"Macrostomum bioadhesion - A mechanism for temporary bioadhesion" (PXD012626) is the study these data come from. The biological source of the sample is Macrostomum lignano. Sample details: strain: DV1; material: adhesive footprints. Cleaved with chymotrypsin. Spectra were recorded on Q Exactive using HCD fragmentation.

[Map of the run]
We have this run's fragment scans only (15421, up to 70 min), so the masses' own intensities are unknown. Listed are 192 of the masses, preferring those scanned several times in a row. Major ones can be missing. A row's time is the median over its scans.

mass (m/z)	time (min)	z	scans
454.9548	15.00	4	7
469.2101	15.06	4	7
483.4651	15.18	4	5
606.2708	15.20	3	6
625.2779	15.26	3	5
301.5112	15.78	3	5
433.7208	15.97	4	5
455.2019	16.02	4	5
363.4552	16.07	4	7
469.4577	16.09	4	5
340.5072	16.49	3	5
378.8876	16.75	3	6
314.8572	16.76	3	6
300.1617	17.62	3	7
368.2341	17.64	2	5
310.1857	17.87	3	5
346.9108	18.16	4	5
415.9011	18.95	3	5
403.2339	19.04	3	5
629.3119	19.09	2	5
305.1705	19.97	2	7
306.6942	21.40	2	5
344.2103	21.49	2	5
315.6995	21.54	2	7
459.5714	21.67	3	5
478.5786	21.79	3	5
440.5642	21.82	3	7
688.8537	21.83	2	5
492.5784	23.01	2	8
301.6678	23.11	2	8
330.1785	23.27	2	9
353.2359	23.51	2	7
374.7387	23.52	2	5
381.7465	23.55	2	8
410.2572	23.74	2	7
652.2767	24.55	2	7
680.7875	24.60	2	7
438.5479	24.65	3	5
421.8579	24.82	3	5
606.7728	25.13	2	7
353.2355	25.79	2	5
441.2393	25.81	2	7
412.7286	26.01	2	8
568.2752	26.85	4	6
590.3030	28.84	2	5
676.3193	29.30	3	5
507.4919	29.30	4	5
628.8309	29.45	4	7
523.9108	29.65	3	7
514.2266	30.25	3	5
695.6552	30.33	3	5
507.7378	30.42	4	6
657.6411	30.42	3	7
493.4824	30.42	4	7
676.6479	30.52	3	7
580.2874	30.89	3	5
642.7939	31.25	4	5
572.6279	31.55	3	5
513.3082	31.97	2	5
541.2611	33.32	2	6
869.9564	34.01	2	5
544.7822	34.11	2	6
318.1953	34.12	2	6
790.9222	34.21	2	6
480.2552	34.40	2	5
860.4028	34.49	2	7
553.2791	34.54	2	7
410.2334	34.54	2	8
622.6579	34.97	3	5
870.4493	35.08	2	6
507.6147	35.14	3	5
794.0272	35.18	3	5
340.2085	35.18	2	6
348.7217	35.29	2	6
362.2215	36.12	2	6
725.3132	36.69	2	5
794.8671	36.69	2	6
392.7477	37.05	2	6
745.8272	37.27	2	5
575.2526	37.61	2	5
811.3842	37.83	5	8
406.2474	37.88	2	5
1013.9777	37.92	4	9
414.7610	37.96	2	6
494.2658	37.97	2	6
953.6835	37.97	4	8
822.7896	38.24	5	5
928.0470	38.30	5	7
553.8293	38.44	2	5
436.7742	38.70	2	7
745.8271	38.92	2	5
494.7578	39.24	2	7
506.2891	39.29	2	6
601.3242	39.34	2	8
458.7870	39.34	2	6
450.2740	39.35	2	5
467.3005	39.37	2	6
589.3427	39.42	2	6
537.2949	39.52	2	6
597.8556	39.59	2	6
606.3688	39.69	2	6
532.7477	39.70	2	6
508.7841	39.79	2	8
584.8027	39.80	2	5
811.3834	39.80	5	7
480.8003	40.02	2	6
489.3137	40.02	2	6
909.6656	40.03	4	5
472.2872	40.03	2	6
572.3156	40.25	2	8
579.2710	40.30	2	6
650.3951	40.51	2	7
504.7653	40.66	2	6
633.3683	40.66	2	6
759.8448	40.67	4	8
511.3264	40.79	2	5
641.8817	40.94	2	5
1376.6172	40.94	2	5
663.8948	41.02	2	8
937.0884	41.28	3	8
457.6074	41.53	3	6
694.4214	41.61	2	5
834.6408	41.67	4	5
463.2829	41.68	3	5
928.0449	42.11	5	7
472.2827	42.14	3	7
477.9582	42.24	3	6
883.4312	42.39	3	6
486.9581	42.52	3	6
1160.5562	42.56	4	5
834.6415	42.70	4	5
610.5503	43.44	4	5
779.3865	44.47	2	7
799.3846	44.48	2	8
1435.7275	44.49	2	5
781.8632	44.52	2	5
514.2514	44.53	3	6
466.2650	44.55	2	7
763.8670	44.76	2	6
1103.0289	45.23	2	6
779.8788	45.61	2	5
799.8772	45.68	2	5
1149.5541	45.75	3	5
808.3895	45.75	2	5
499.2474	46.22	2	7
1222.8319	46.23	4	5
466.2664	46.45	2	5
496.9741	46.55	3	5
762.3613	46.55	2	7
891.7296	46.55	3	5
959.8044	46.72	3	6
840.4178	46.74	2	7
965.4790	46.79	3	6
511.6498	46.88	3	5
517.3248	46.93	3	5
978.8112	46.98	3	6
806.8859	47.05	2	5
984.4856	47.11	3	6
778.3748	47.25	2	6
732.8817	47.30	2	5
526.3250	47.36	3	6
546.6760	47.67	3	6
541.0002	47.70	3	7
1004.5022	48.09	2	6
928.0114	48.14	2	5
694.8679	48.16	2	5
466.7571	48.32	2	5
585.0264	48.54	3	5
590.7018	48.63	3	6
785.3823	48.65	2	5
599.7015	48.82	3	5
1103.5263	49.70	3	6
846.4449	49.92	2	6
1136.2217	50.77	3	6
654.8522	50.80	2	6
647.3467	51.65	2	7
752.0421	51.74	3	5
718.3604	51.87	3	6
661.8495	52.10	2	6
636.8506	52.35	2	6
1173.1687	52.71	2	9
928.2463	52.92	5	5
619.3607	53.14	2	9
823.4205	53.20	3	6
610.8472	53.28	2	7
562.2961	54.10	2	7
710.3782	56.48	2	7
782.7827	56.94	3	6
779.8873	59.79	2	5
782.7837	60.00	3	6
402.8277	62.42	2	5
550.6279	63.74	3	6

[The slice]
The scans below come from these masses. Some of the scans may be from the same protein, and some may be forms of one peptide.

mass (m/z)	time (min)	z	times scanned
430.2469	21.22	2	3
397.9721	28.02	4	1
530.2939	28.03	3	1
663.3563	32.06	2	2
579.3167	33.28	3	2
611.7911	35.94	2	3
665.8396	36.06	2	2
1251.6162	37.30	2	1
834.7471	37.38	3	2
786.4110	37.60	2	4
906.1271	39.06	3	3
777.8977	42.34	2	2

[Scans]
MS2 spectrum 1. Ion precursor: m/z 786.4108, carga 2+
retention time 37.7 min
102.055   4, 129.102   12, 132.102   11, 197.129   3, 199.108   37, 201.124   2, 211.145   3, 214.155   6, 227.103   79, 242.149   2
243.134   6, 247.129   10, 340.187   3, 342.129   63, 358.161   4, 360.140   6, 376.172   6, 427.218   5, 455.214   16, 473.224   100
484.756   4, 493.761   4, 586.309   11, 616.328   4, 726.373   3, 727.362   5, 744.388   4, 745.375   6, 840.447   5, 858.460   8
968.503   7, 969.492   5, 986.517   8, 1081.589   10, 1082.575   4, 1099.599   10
Ions assigned: {"132.102": "y1 +L", "247.129": "y2 +D", "376.172": "y3 +E", "473.224": "y4 +P", "586.309": "y5 +L", "242.149": "b2 +QL", "744.388": "b7", "986.517": "b9 +IE", "493.761": "b9 2+", "1099.599": "b10 +L", "358.161": "y3-H2O", "455.214": "y4-H2O", "726.373": "b7-H2O", "727.362": "b7-NH3", "840.447": "b8-NH3", "968.503": "b9-H2O", "969.492": "b9-NH3", "484.756": "b9-H2O 2+", "1081.589": "b10-H2O", "1082.575": "b10-NH3", "214.155": "a2", "199.108": "internal PE-CO", "211.145": "internal LP", "227.103": "internal PE", "243.134": "internal EI", "340.187": "internal ELP", "342.129": "internal PED", "102.055": "E immonium"}
Sequence: QLKTSGEIELPEDL
Estimated probability: 99%

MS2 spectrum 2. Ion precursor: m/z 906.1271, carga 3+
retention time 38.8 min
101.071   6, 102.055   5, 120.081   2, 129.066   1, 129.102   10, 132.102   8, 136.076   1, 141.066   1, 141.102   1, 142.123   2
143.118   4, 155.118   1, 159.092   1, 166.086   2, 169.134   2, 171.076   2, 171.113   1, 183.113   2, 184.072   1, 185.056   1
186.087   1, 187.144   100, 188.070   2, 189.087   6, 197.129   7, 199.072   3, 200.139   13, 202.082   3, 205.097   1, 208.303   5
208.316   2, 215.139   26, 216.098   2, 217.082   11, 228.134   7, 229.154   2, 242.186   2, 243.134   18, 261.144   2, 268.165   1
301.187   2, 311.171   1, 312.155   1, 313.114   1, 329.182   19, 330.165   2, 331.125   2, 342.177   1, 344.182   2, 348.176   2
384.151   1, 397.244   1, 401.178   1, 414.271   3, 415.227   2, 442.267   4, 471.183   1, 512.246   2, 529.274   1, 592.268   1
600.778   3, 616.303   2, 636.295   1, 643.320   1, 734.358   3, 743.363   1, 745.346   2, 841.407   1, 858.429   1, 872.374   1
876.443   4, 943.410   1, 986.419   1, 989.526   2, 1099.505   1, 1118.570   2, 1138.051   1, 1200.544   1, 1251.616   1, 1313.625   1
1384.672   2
Ions assigned: {"132.102": "y1 +L", "261.144": "y2 +E", "348.176": "y3 +S", "876.443": "y8", "989.526": "y9 +I", "1118.570": "y10 +E", "1138.051": "y20 2+", "1251.616": "y22 2+ +NI", "215.139": "b2 +TL", "329.182": "b3 +N", "442.267": "b4 +I", "1200.544": "b10", "600.778": "b10 2+", "1313.625": "b11 +I", "1384.672": "b12 +A", "743.363": "b13 2+ +T", "243.134": "y2-H2O", "330.165": "y3-H2O", "858.429": "y8-H2O", "197.129": "b2-H2O", "311.171": "b3-H2O", "312.155": "b3-NH3", "592.268": "b10-NH3 2+", "734.358": "b13-H2O 2+", "187.144": "a2", "301.187": "a3", "414.271": "a4", "184.072": "internal NS-H2O", "186.087": "internal AN", "189.087": "internal SE-CO", "199.072": "internal SE-H2O", "200.139": "internal LN-CO", "202.082": "internal NS", "216.098": "internal QS", "217.082": "internal SE", "228.134": "internal LN", "242.186": "internal IK", "313.114": "internal NSE-H2O", "331.125": "internal NSE", "342.177": "internal NIN", "344.182": "internal TIE", "401.178": "internal DER", "415.227": "internal KQSA", "101.071": "Q immonium", "102.055": "E immonium"}
Sequence: TLNINDDEREIATIEIKQSANSEL
Estimated probability: 99%

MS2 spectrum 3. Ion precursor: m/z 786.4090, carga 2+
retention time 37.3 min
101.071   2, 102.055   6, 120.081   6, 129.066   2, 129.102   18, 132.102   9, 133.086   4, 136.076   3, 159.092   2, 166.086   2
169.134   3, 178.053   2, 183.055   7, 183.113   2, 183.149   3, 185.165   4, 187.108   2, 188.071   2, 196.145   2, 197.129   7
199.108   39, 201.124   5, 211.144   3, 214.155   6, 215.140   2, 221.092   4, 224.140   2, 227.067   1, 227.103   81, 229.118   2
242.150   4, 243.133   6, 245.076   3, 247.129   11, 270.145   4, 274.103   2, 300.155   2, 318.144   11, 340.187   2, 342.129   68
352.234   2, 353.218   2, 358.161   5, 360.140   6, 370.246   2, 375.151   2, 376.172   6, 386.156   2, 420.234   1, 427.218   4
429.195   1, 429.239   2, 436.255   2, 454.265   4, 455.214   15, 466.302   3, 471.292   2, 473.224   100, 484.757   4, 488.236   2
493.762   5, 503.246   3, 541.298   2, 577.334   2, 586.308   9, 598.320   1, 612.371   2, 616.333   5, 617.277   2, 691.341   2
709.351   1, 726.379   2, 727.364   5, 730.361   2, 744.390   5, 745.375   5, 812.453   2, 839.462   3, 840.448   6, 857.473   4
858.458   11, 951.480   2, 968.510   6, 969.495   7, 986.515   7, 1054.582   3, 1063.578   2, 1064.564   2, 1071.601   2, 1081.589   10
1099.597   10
Same precursor as scan 1 and at about the same time. Recurring here: that scan's b9, b9 2+, b10, y1, y2, y3, y4 and y5.
Ions assigned: {"132.102": "y1 +L", "247.129": "y2 +D", "376.172": "y3 +E", "473.224": "y4 +P", "586.308": "y5 +L", "242.150": "b2 +QL", "370.246": "b3 +K", "471.292": "b4 +T", "744.390": "b7 +SGE", "857.473": "b8 +I", "429.239": "b8 2+", "986.515": "b9 +E", "493.762": "b9 2+", "1099.597": "b10 +L", "229.118": "y2-H2O", "358.161": "y3-H2O", "455.214": "y4-H2O", "224.140": "b2-H2O", "352.234": "b3-H2O", "353.218": "b3-NH3", "454.265": "b4-NH3", "541.298": "b5-NH3", "598.320": "b6-NH3", "726.379": "b7-H2O", "727.364": "b7-NH3", "839.462": "b8-H2O", "840.448": "b8-NH3", "420.234": "b8-H2O 2+", "968.510": "b9-H2O", "969.495": "b9-NH3", "484.757": "b9-H2O 2+", "1081.589": "b10-H2O", "101.071": "a1", "214.155": "a2", "1071.601": "a10", "183.149": "internal LP-CO", "199.108": "internal PE-CO", "211.144": "internal LP", "215.140": "internal EI-CO", "227.067": "internal ED-H2O", "227.103": "internal PE", "243.133": "internal EI", "245.076": "internal ED", "274.103": "internal SGE", "300.155": "internal GEI", "340.187": "internal ELP", "342.129": "internal PED", "375.151": "internal TSGE", "429.195": "internal GEIE", "102.055": "E immonium"}
Sequence: QLKTSGEIELPEDL
Estimated probability: 99%

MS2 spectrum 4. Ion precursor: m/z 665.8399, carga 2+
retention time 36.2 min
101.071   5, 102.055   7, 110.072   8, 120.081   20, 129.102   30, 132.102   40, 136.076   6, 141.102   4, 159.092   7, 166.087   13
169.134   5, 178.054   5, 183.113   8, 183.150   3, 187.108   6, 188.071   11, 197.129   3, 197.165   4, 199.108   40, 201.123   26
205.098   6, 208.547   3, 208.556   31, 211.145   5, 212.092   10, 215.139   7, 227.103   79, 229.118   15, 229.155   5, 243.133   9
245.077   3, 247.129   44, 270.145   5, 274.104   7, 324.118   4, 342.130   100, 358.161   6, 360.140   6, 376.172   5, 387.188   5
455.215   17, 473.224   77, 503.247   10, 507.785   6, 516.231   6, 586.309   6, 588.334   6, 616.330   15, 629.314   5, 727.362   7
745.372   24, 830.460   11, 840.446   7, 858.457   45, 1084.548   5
Compared with scan 3, this peptide measures about 241.14 Da lighter. Recurring here: scan 3's y1, y2, y3, y4 and y5. Shifted by that mass: scan 3's b7 to 503.247 (b5 here), b8 to 616.330 (b6 here), b9 to 745.372 (b7 here), b10 to 858.457 (b8 here).
Ions assigned: {"132.102": "y1 +L", "247.129": "y2 +D", "376.172": "y3 +E", "473.224": "y4 +P", "586.309": "y5 +L", "503.247": "b5", "616.330": "b6 +I", "745.372": "b7 +E", "858.457": "b8 +L", "1084.548": "b10 +PE", "229.118": "y2-H2O", "358.161": "y3-H2O", "455.215": "y4-H2O", "727.362": "b7-H2O", "840.446": "b8-H2O", "588.334": "a6", "830.460": "a8", "274.104": "internal SGE", "324.118": "internal PED-H2O", "342.130": "internal PED", "387.188": "internal SGEI", "102.055": "E immonium"}
Sequence: KTSGEIELPEDL
Estimated probability: 99%

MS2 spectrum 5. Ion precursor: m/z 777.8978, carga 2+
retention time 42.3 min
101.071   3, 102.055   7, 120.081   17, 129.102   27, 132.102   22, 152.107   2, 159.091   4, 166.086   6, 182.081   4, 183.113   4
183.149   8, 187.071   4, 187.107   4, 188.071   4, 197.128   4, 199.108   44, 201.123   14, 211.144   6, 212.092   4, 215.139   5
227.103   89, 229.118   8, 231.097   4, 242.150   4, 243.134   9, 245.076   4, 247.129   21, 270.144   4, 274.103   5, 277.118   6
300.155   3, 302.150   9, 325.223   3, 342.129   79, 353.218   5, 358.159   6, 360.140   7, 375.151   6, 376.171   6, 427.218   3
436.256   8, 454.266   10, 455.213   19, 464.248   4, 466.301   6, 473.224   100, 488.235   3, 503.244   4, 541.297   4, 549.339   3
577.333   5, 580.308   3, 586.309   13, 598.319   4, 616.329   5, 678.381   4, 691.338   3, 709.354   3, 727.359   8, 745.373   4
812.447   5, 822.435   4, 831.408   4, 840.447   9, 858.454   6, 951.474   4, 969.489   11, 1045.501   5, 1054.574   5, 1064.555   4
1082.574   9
Compared with scan 3, this peptide measures about 17.02 Da lighter. The peaks in common include scan 3's y1, y2, y3, y4 and y5. Shifted by that mass: that scan's b3 to 353.218, b4 to 454.266, b7 to 727.359, b8 to 840.447, b9 to 969.489.
Ions assigned: {"132.102": "y1 +L", "247.129": "y2 +D", "376.171": "y3 +E", "473.224": "y4 +P", "586.309": "y5 +L", "353.218": "b3 +[-17.0265]-QLK", "454.266": "b4 +T", "541.297": "b5 +S", "598.319": "b6 +G", "727.359": "b7 +E", "840.447": "b8 +I", "969.489": "b9 +E", "1082.574": "b10 +L", "229.118": "y2-H2O", "358.159": "y3-H2O", "455.213": "y4-H2O", "436.256": "b4-H2O", "580.308": "b6-H2O", "709.354": "b7-H2O", "822.435": "b8-H2O", "951.474": "b9-H2O", "1064.555": "b10-H2O", "197.128": "a2", "325.223": "a3", "812.447": "a8", "1054.574": "a10", "274.103": "internal SGE", "300.155": "internal GEI", "342.129": "internal PED", "375.151": "internal TSGE", "101.071": "Q immonium", "102.055": "E immonium"}
Sequence: [-17.0265]-QLKTSGEIELPEDL
Estimated probability: 99%

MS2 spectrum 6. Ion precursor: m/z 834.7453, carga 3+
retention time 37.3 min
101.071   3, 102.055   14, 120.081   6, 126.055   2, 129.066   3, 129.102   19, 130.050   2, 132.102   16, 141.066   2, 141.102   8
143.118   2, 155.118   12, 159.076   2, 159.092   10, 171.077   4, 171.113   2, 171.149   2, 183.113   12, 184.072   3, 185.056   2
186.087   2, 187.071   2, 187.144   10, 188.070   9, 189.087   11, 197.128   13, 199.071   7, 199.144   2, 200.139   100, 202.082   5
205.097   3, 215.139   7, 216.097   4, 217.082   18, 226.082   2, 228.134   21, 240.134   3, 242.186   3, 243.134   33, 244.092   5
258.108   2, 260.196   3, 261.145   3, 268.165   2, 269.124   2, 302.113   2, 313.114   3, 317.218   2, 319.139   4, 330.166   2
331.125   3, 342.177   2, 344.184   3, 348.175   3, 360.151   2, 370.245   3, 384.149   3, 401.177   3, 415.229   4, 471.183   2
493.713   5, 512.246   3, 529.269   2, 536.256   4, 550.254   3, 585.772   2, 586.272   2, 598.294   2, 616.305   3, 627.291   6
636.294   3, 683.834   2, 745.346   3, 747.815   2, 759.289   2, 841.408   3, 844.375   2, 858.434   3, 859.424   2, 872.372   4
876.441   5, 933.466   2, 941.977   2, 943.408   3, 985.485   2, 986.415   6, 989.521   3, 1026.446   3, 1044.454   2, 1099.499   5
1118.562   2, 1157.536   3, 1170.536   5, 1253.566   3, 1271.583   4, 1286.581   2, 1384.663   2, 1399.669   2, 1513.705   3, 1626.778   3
Compared with scan 2, this peptide measures about 214.15 Da lighter. Shared peaks include that scan's y1, y2, y3, y8, y9 and y10. Moved by the same mass, divided by the ion's charge: scan 2's b10 to 986.415 (b8 here), b10 2+ to 493.713 (b8 2+ here), b11 to 1099.499 (b9 here), b12 to 1170.536 (b10 here), b13 2+ to 636.294 (b11 2+ here).
Ions assigned: {"132.102": "y1 +L", "261.145": "y2 +E", "348.175": "y3 +S", "876.441": "y8", "989.521": "y9 +I", "1118.562": "y10 +E", "228.134": "b2 +NI", "342.177": "b3 +N", "986.415": "b8", "493.713": "b8 2+", "1099.499": "b9 +I", "550.254": "b9 2+", "1170.536": "b10 +A", "585.772": "b10 2+", "1271.583": "b11 +T", "636.294": "b11 2+", "1384.663": "b12 +I", "1513.705": "b13 +E", "1626.778": "b14 +I", "941.977": "b16 2+ +KQ", "985.485": "b17 2+ +S", "243.134": "y2-H2O", "330.166": "y3-H2O", "858.434": "y8-H2O", "859.424": "y8-NH3", "1253.566": "b11-H2O", "627.291": "b11-H2O 2+", "683.834": "b12-H2O 2+", "933.466": "b16-NH3 2+", "200.139": "a2", "141.066": "internal SA-H2O", "159.076": "internal SA", "184.072": "internal NS-H2O", "186.087": "internal AN", "187.144": "internal TI-CO", "189.087": "internal SE-CO", "197.128": "internal TI-H2O", "199.071": "internal SE-H2O", "202.082": "internal NS", "215.139": "internal TI", "216.097": "internal QS", "217.082": "internal SE", "242.186": "internal IK", "313.114": "internal NSE-H2O", "331.125": "internal NSE", "344.184": "internal TIE", "360.151": "internal SANS", "370.245": "internal IKQ", "401.177": "internal DER", "415.229": "internal KQSA", "101.071": "Q immonium", "102.055": "E immonium", "586.272": "b10 2+ 13C"}
Sequence: NINDDEREIATIEIKQSANSEL
Estimated probability: 99%

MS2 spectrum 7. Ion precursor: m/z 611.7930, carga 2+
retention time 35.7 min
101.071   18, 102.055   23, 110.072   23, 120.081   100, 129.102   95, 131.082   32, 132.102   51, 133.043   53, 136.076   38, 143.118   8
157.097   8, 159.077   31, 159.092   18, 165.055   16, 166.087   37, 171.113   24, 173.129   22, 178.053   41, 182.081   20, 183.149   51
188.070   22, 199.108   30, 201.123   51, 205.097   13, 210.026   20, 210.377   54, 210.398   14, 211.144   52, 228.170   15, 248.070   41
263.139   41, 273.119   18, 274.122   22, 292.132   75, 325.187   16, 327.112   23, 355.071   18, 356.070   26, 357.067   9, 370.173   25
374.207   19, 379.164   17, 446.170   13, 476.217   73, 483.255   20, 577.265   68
Ions assigned: {"132.102": "y1 +L", "292.132": "y2 +C[+57.0215]", "379.164": "y3 +S", "476.217": "y4 +P", "577.265": "y5 +T", "159.077": "b2 +SA", "273.119": "b3 +N", "370.173": "b4 +P", "483.255": "b5 +L", "274.122": "y2-H2O", "131.082": "a2", "325.187": "internal NPL", "374.207": "internal PLY", "446.170": "internal TPSC[+57.0215]", "133.043": "C(cam) immonium", "136.076": "Y immonium"}
Sequence: SANPLYTPSC[+57.0215]L
Estimated probability: 99%

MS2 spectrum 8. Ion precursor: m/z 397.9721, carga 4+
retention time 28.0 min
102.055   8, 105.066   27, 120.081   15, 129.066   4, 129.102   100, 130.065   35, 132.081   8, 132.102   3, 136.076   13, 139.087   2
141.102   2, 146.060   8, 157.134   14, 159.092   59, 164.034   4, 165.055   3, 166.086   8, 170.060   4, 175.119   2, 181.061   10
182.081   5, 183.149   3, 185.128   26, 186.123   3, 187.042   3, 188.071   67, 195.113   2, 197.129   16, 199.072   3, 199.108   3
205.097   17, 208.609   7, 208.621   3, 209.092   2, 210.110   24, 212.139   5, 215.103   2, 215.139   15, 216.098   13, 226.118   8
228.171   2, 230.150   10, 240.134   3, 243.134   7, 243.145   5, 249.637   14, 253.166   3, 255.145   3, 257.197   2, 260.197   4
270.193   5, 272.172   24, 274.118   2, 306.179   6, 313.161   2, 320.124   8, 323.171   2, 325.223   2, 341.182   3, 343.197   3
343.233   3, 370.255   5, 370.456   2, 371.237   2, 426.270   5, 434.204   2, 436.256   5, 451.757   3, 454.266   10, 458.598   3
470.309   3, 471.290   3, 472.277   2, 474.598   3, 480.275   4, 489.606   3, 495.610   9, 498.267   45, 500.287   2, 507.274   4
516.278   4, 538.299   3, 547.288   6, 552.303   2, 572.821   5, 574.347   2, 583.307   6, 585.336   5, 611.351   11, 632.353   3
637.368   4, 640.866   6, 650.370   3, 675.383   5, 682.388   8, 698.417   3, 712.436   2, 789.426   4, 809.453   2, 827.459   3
Ions assigned: {"205.097": "y1 +W", "320.124": "y2 +D", "547.288": "y4 +KV", "675.383": "y5 +K", "789.426": "y6 +N", "451.757": "y7 2+ +I", "516.278": "y8 2+ +E", "572.821": "y9 2+ +I", "458.598": "y11 3+ +TK", "216.098": "b2 +SQ", "507.274": "y8-H2O 2+", "199.072": "b2-NH3", "102.055": "E immonium", "159.092": "W immonium"}
Sequence: SQTKIEINKKVDW
Estimated probability: 99%

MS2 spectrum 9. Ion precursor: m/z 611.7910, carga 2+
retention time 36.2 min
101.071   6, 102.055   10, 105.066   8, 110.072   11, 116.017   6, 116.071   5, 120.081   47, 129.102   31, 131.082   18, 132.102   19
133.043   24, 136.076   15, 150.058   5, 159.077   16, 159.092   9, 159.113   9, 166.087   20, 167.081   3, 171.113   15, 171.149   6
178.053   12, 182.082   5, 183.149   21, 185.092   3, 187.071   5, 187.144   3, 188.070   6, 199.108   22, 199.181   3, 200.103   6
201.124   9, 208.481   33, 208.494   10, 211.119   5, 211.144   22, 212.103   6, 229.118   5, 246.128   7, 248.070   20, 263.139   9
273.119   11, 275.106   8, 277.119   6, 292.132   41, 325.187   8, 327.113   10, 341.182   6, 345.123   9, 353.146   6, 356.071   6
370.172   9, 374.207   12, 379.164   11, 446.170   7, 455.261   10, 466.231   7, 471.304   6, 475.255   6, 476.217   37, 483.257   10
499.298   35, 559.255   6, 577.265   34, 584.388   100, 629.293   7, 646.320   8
The same precursor as scan 7 and at about the same time. Shared peaks include scan 7's b3, b4, b5, y1, y2, y3, y4 and y5.
Ions assigned: {"132.102": "y1 +L", "292.132": "y2 +C[+57.0215]", "379.164": "y3 +S", "476.217": "y4 +P", "577.265": "y5 +T", "159.077": "b2 +SA", "273.119": "b3 +N", "370.172": "b4 +P", "483.257": "b5 +L", "646.320": "b6 +Y", "559.255": "y5-H2O", "353.146": "b4-NH3", "466.231": "b5-NH3", "629.293": "b6-NH3", "131.082": "a2", "455.261": "a5", "325.187": "internal NPL", "327.113": "internal PSC[+57.0215]-H2O", "345.123": "internal PSC[+57.0215]", "374.207": "internal PLY", "446.170": "internal TPSC[+57.0215]", "475.255": "internal PLYT", "133.043": "C(cam) immonium", "136.076": "Y immonium"}
Sequence: SANPLYTPSC[+57.0215]L
Estimated probability: 99%

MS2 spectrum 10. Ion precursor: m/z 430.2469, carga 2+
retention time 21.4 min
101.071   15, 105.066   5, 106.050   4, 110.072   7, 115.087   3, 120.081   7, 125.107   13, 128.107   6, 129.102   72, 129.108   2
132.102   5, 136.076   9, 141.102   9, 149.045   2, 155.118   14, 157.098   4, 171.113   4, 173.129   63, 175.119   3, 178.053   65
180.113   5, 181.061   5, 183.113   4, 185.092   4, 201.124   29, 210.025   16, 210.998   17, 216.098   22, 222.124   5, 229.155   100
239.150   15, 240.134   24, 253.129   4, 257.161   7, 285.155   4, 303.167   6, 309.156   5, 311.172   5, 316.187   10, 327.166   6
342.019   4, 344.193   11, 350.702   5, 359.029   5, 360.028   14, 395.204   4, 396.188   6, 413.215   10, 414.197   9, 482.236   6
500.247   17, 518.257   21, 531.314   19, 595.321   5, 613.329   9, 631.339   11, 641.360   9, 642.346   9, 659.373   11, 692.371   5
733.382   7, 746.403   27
Ions assigned: {"132.102": "y1 +L", "229.155": "y2 +P", "316.187": "y3 +S", "531.314": "y5 +KS", "659.373": "y6 +Q", "746.403": "y7 +S", "201.124": "b2 +LS", "631.339": "b6", "641.360": "y6-H2O", "642.346": "y6-NH3", "183.113": "b2-H2O", "311.172": "b3-H2O", "613.329": "b6-H2O", "173.129": "a2", "285.155": "internal KSS-H2O", "303.167": "internal KSS", "344.193": "internal SQK", "101.071": "Q immonium"}
Sequence: LSQKSSPL
Estimated probability: 98%

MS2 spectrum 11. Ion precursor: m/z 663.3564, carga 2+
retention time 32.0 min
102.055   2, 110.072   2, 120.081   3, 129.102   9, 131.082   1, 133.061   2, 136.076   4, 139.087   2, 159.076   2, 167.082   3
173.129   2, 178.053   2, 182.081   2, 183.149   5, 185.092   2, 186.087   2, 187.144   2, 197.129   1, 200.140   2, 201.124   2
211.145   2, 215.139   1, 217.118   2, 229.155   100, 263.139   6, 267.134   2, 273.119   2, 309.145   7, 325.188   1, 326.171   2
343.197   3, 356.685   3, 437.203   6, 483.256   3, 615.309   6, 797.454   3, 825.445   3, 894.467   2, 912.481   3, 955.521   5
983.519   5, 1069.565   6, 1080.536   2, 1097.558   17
Ions assigned: {"229.155": "y2 +PL", "343.197": "y3 +N", "201.124": "b2 +SI", "615.309": "b5 +REE", "356.685": "b6 2+ +P", "825.445": "b7 +L", "912.481": "b8 +S", "983.519": "b9 +A", "1097.558": "b10 +N", "211.145": "y2-H2O", "325.188": "y3-H2O", "326.171": "y3-NH3", "483.256": "y5-H2O", "894.467": "b8-H2O", "1080.536": "b10-NH3", "173.129": "a2", "797.454": "a7", "955.521": "a9", "1069.565": "a10", "131.082": "internal SA-CO", "159.076": "internal SA", "186.087": "internal AN", "273.119": "internal SAN", "102.055": "E immonium"}
Sequence: SIREEPLSANPL
Estimated probability: 99%

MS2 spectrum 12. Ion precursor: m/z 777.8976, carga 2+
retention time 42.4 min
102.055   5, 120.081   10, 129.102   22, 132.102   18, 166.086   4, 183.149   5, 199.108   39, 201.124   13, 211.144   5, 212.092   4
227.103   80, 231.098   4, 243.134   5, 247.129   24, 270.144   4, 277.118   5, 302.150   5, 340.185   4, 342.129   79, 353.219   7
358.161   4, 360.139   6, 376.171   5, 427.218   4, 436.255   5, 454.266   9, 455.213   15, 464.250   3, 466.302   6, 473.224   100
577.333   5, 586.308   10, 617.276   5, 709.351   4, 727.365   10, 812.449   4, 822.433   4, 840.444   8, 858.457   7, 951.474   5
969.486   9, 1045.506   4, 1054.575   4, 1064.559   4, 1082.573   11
Same precursor as scan 5 and at about the same time. Recurring here: that scan's b8, b9, b10, y1, y2, y3, y4 and y5.
Ions assigned: {"132.102": "y1 +L", "247.129": "y2 +D", "376.171": "y3 +E", "473.224": "y4 +P", "586.308": "y5 +L", "353.219": "b3 +[-17.0265]-QLK", "454.266": "b4 +T", "727.365": "b7 +SGE", "840.444": "b8 +I", "969.486": "b9 +E", "1082.573": "b10 +L", "358.161": "y3-H2O", "455.213": "y4-H2O", "436.255": "b4-H2O", "709.351": "b7-H2O", "822.433": "b8-H2O", "951.474": "b9-H2O", "1064.559": "b10-H2O", "812.449": "a8", "1054.575": "a10", "183.149": "internal LP-CO", "199.108": "internal PE-CO", "211.144": "internal LP", "227.103": "internal PE", "243.134": "internal EI", "340.185": "internal ELP", "342.129": "internal PED", "102.055": "E immonium"}
Sequence: [-17.0265]-QLKTSGEIELPEDL
Estimated probability: 99%

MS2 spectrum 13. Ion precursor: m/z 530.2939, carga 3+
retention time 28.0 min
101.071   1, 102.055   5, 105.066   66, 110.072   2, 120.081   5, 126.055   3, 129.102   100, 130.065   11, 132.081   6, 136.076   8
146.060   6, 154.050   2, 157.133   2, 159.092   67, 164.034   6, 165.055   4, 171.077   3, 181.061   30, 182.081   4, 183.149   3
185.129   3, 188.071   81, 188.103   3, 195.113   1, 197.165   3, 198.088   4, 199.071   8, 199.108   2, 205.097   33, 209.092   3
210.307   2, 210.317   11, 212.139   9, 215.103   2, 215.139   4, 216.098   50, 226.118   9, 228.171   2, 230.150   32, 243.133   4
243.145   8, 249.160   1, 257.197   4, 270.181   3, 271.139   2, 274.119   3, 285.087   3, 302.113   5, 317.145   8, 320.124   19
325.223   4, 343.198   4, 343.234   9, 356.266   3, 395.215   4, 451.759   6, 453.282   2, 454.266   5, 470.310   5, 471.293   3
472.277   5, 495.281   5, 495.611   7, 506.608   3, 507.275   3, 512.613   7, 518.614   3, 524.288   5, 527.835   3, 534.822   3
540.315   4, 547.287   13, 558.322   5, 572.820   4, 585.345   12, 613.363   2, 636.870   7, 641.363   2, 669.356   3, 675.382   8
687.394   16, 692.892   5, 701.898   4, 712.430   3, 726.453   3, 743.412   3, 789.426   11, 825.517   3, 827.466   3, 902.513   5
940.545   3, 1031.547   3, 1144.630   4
Same neutral mass as scan 8, at another charge and at about the same time. The peaks in common include that scan's b2, y1, y2, y4, y5, y6, y7 2+ and y9 2+.
Ions assigned: {"205.097": "y1 +W", "320.124": "y2 +D", "547.287": "y4 +KV", "675.382": "y5 +K", "789.426": "y6 +N", "395.215": "y6 2+", "902.513": "y7 +I", "451.759": "y7 2+", "1031.547": "y8 +E", "1144.630": "y9 +I", "572.820": "y9 2+", "636.870": "y10 2+ +K", "687.394": "y11 2+ +T", "216.098": "b2 +SQ", "317.145": "b3 +T", "558.322": "b5 +KI", "692.892": "b12 2+", "302.113": "y2-H2O", "507.275": "y8-H2O 2+", "198.088": "b2-H2O", "199.071": "b2-NH3", "540.315": "b5-H2O", "669.356": "b6-H2O", "188.103": "a2", "524.288": "prec-H2O 3+", "325.223": "internal TKI-H2O", "343.198": "internal KVD", "343.234": "internal TKI", "356.266": "internal KKV", "470.310": "internal NKKV", "471.293": "internal QTKI", "472.277": "internal TKIE", "101.071": "Q immonium", "102.055": "E immonium", "159.092": "W immonium"}
Sequence: SQTKIEINKKVDW
Estimated probability: 99%

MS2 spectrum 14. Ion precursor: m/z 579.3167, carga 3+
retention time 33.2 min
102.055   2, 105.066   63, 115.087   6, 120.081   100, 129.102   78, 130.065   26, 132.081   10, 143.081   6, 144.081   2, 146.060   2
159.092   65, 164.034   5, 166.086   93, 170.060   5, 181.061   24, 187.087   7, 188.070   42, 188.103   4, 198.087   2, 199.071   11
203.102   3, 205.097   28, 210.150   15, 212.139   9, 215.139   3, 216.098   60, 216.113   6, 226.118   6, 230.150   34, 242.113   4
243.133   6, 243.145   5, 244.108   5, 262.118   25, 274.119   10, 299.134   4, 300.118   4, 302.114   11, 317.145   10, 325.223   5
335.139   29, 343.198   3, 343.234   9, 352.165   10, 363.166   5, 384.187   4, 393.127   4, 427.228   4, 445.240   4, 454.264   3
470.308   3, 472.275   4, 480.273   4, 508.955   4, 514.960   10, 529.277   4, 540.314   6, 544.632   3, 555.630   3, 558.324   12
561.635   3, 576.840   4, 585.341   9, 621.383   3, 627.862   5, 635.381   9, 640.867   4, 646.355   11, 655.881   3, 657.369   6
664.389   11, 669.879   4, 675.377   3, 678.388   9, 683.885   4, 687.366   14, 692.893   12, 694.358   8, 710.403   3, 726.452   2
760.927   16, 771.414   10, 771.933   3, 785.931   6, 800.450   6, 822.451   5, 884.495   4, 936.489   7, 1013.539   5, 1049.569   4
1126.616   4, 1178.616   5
Compared with scan 13, the neutral mass is about 147.07 Da heavier. The peaks in common include scan 13's b2, b3, b5 and b12 2+. Moved by the same mass: scan 13's y1 to 352.165 (y2 here), y4 to 694.358 (y5 here), y5 to 822.451 (y6 here), y6 to 936.489 (y7 here), y7 to 1049.569 (y8 here).
Ions assigned: {"166.086": "y1 +F", "352.165": "y2 +W", "694.358": "y5 +KVD", "822.451": "y6 +K", "936.489": "y7 +N", "1049.569": "y8 +I", "1178.616": "y9 +E", "646.355": "y10 2+ +I", "710.403": "y11 2+ +K", "760.927": "y12 2+ +T", "216.098": "b2 +SQ", "317.145": "b3 +T", "445.240": "b4 +K", "558.324": "b5 +I", "687.366": "b6 +E", "800.450": "b7 +I", "635.381": "b11 2+", "692.893": "b12 2+ +D", "785.931": "b13 2+ +W", "198.087": "b2-H2O", "199.071": "b2-NH3", "299.134": "b3-H2O", "300.118": "b3-NH3", "427.228": "b4-H2O", "540.314": "b5-H2O", "576.840": "b10-H2O 2+", "683.885": "b12-H2O 2+", "188.103": "a2", "212.139": "internal TK-H2O", "215.139": "internal IE-CO", "230.150": "internal TK", "243.133": "internal IE", "243.145": "internal NK", "274.119": "internal DW-CO", "302.114": "internal DW", "325.223": "internal TKI-H2O", "343.198": "internal KVD", "343.234": "internal TKI", "470.308": "internal NKKV", "472.275": "internal TKIE", "529.277": "internal KVDW", "102.055": "E immonium", "120.081": "F immonium", "159.092": "W immonium"}
Sequence: SQTKIEINKKVDWF
Estimated probability: 99%

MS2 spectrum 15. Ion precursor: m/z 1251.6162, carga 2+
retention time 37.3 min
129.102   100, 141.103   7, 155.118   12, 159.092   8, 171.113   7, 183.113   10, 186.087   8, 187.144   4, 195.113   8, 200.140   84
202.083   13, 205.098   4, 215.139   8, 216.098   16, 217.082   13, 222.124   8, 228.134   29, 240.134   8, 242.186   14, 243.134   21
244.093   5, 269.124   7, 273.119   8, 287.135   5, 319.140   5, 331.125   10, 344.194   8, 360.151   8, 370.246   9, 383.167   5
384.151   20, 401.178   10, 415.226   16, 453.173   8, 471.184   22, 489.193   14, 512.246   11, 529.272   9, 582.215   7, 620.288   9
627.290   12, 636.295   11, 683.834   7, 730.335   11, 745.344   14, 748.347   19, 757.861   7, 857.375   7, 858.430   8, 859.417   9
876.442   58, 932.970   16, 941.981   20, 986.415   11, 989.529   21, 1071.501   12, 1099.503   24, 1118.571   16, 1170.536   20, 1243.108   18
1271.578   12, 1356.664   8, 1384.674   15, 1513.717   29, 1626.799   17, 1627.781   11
Same neutral mass as scan 6, at another charge and at about the same time. Recurring here: that scan's b11 2+, b12, b13, b14, b16 2+, y8, y9 and y10.
Ions assigned: {"620.288": "y6", "748.347": "y7 +Q", "876.442": "y8 +K", "989.529": "y9 +I", "1118.571": "y10 +E", "228.134": "b2 +NI", "857.375": "b7", "986.415": "b8 +E", "1099.503": "b9 +I", "1170.536": "b10 +A", "1271.578": "b11 +T", "636.295": "b11 2+", "1384.674": "b12 +I", "1513.717": "b13 +E", "1626.799": "b14 +I", "941.981": "b16 2+ +KQ", "243.134": "y2-H2O", "730.335": "y7-H2O", "858.430": "y8-H2O", "859.417": "y8-NH3", "627.290": "b11-H2O 2+", "683.834": "b12-H2O 2+", "932.970": "b16-H2O 2+", "200.140": "a2", "1071.501": "a9", "1243.108": "prec-NH3 2+", "186.087": "internal AN", "187.144": "internal TI-CO", "202.083": "internal NS", "215.139": "internal TI", "216.098": "internal QS", "217.082": "internal SE", "242.186": "internal IK", "269.124": "internal QSA-H2O", "273.119": "internal SAN", "287.135": "internal QSA", "331.125": "internal NSE", "344.194": "internal KQS", "360.151": "internal SANS", "370.246": "internal IKQ", "383.167": "internal DER-H2O", "401.178": "internal DER"}
Sequence: NINDDEREIATIEIKQSANSEL
Estimated probability: 99%

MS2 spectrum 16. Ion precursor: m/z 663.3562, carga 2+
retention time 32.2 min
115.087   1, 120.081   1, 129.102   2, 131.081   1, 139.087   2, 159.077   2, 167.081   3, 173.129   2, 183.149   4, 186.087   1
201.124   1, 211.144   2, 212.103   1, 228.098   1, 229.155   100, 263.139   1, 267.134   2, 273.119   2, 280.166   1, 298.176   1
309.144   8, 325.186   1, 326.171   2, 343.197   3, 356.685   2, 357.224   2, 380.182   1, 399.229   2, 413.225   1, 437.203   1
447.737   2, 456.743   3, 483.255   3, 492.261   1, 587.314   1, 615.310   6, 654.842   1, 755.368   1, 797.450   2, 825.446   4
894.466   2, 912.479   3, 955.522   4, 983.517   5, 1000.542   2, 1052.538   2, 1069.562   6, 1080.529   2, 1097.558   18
Same precursor as scan 11 and at about the same time. Recurring here: scan 11's b5, b6 2+, b7, b8, b9, b10, y2 and y3.
Ions assigned: {"229.155": "y2 +PL", "343.197": "y3 +N", "201.124": "b2 +SI", "357.224": "b3 +R", "615.310": "b5 +EE", "356.685": "b6 2+ +P", "825.446": "b7 +L", "413.225": "b7 2+", "912.479": "b8 +S", "456.743": "b8 2+", "983.517": "b9 +A", "492.261": "b9 2+", "1097.558": "b10 +N", "211.144": "y2-H2O", "325.186": "y3-H2O", "326.171": "y3-NH3", "483.255": "y5-H2O", "894.466": "b8-H2O", "447.737": "b8-H2O 2+", "1080.529": "b10-NH3", "173.129": "a2", "587.314": "a5", "797.450": "a7", "955.522": "a9", "1069.562": "a10", "654.842": "prec-NH3 2+", "131.081": "internal SA-CO", "159.077": "internal SA", "186.087": "internal AN", "212.103": "internal NP", "273.119": "internal SAN", "280.166": "internal PLS-H2O", "298.176": "internal PLS"}
Sequence: SIREEPLSANPL
Estimated probability: 99%

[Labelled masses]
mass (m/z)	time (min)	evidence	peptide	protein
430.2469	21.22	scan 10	LSQKSSPL	Vitellogenin domain-containing protein (A0A1I8JCU4)
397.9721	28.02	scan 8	SQTKIEINKKVDW	Vitellogenin domain-containing protein (A0A1I8JCU4)
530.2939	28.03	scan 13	SQTKIEINKKVDW	Vitellogenin domain-containing protein (A0A1I8JCU4)
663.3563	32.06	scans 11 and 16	SIREEPLSANPL	Vitellogenin domain-containing protein (A0A1I8JCU4)
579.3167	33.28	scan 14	SQTKIEINKKVDWF	Vitellogenin domain-containing protein (A0A1I8JCU4)
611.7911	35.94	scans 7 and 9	SANPLYTPSC[+57.0215]L	Vitellogenin domain-containing protein (A0A1I8JCU4)
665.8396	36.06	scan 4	KTSGEIELPEDL	Vitellogenin domain-containing protein (A0A1I8JCU4)
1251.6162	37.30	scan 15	NINDDEREIATIEIKQSANSEL	Vitellogenin domain-containing protein (A0A1I8JCU4)
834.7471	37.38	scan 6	NINDDEREIATIEIKQSANSEL	Vitellogenin domain-containing protein (A0A1I8JCU4)
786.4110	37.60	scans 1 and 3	QLKTSGEIELPEDL	Vitellogenin domain-containing protein (A0A1I8JCU4)
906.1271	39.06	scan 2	TLNINDDEREIATIEIKQSANSEL	Vitellogenin domain-containing protein (A0A1I8JCU4)
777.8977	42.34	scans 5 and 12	[-17.0265]-QLKTSGEIELPEDL	Vitellogenin domain-containing protein (A0A1I8JCU4)

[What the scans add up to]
- Scans 1, 2, 3, 4, 5, 6, 7, 8, 9, 10, 11, 12, 13, 14, 15 and 16: 9 peptides of Vitellogenin domain-containing protein (A0A1I8JCU4). These scans cover residues 1206-1219, 1242-1265, 1296-1313 and 1323-1344 of its 2081 residues.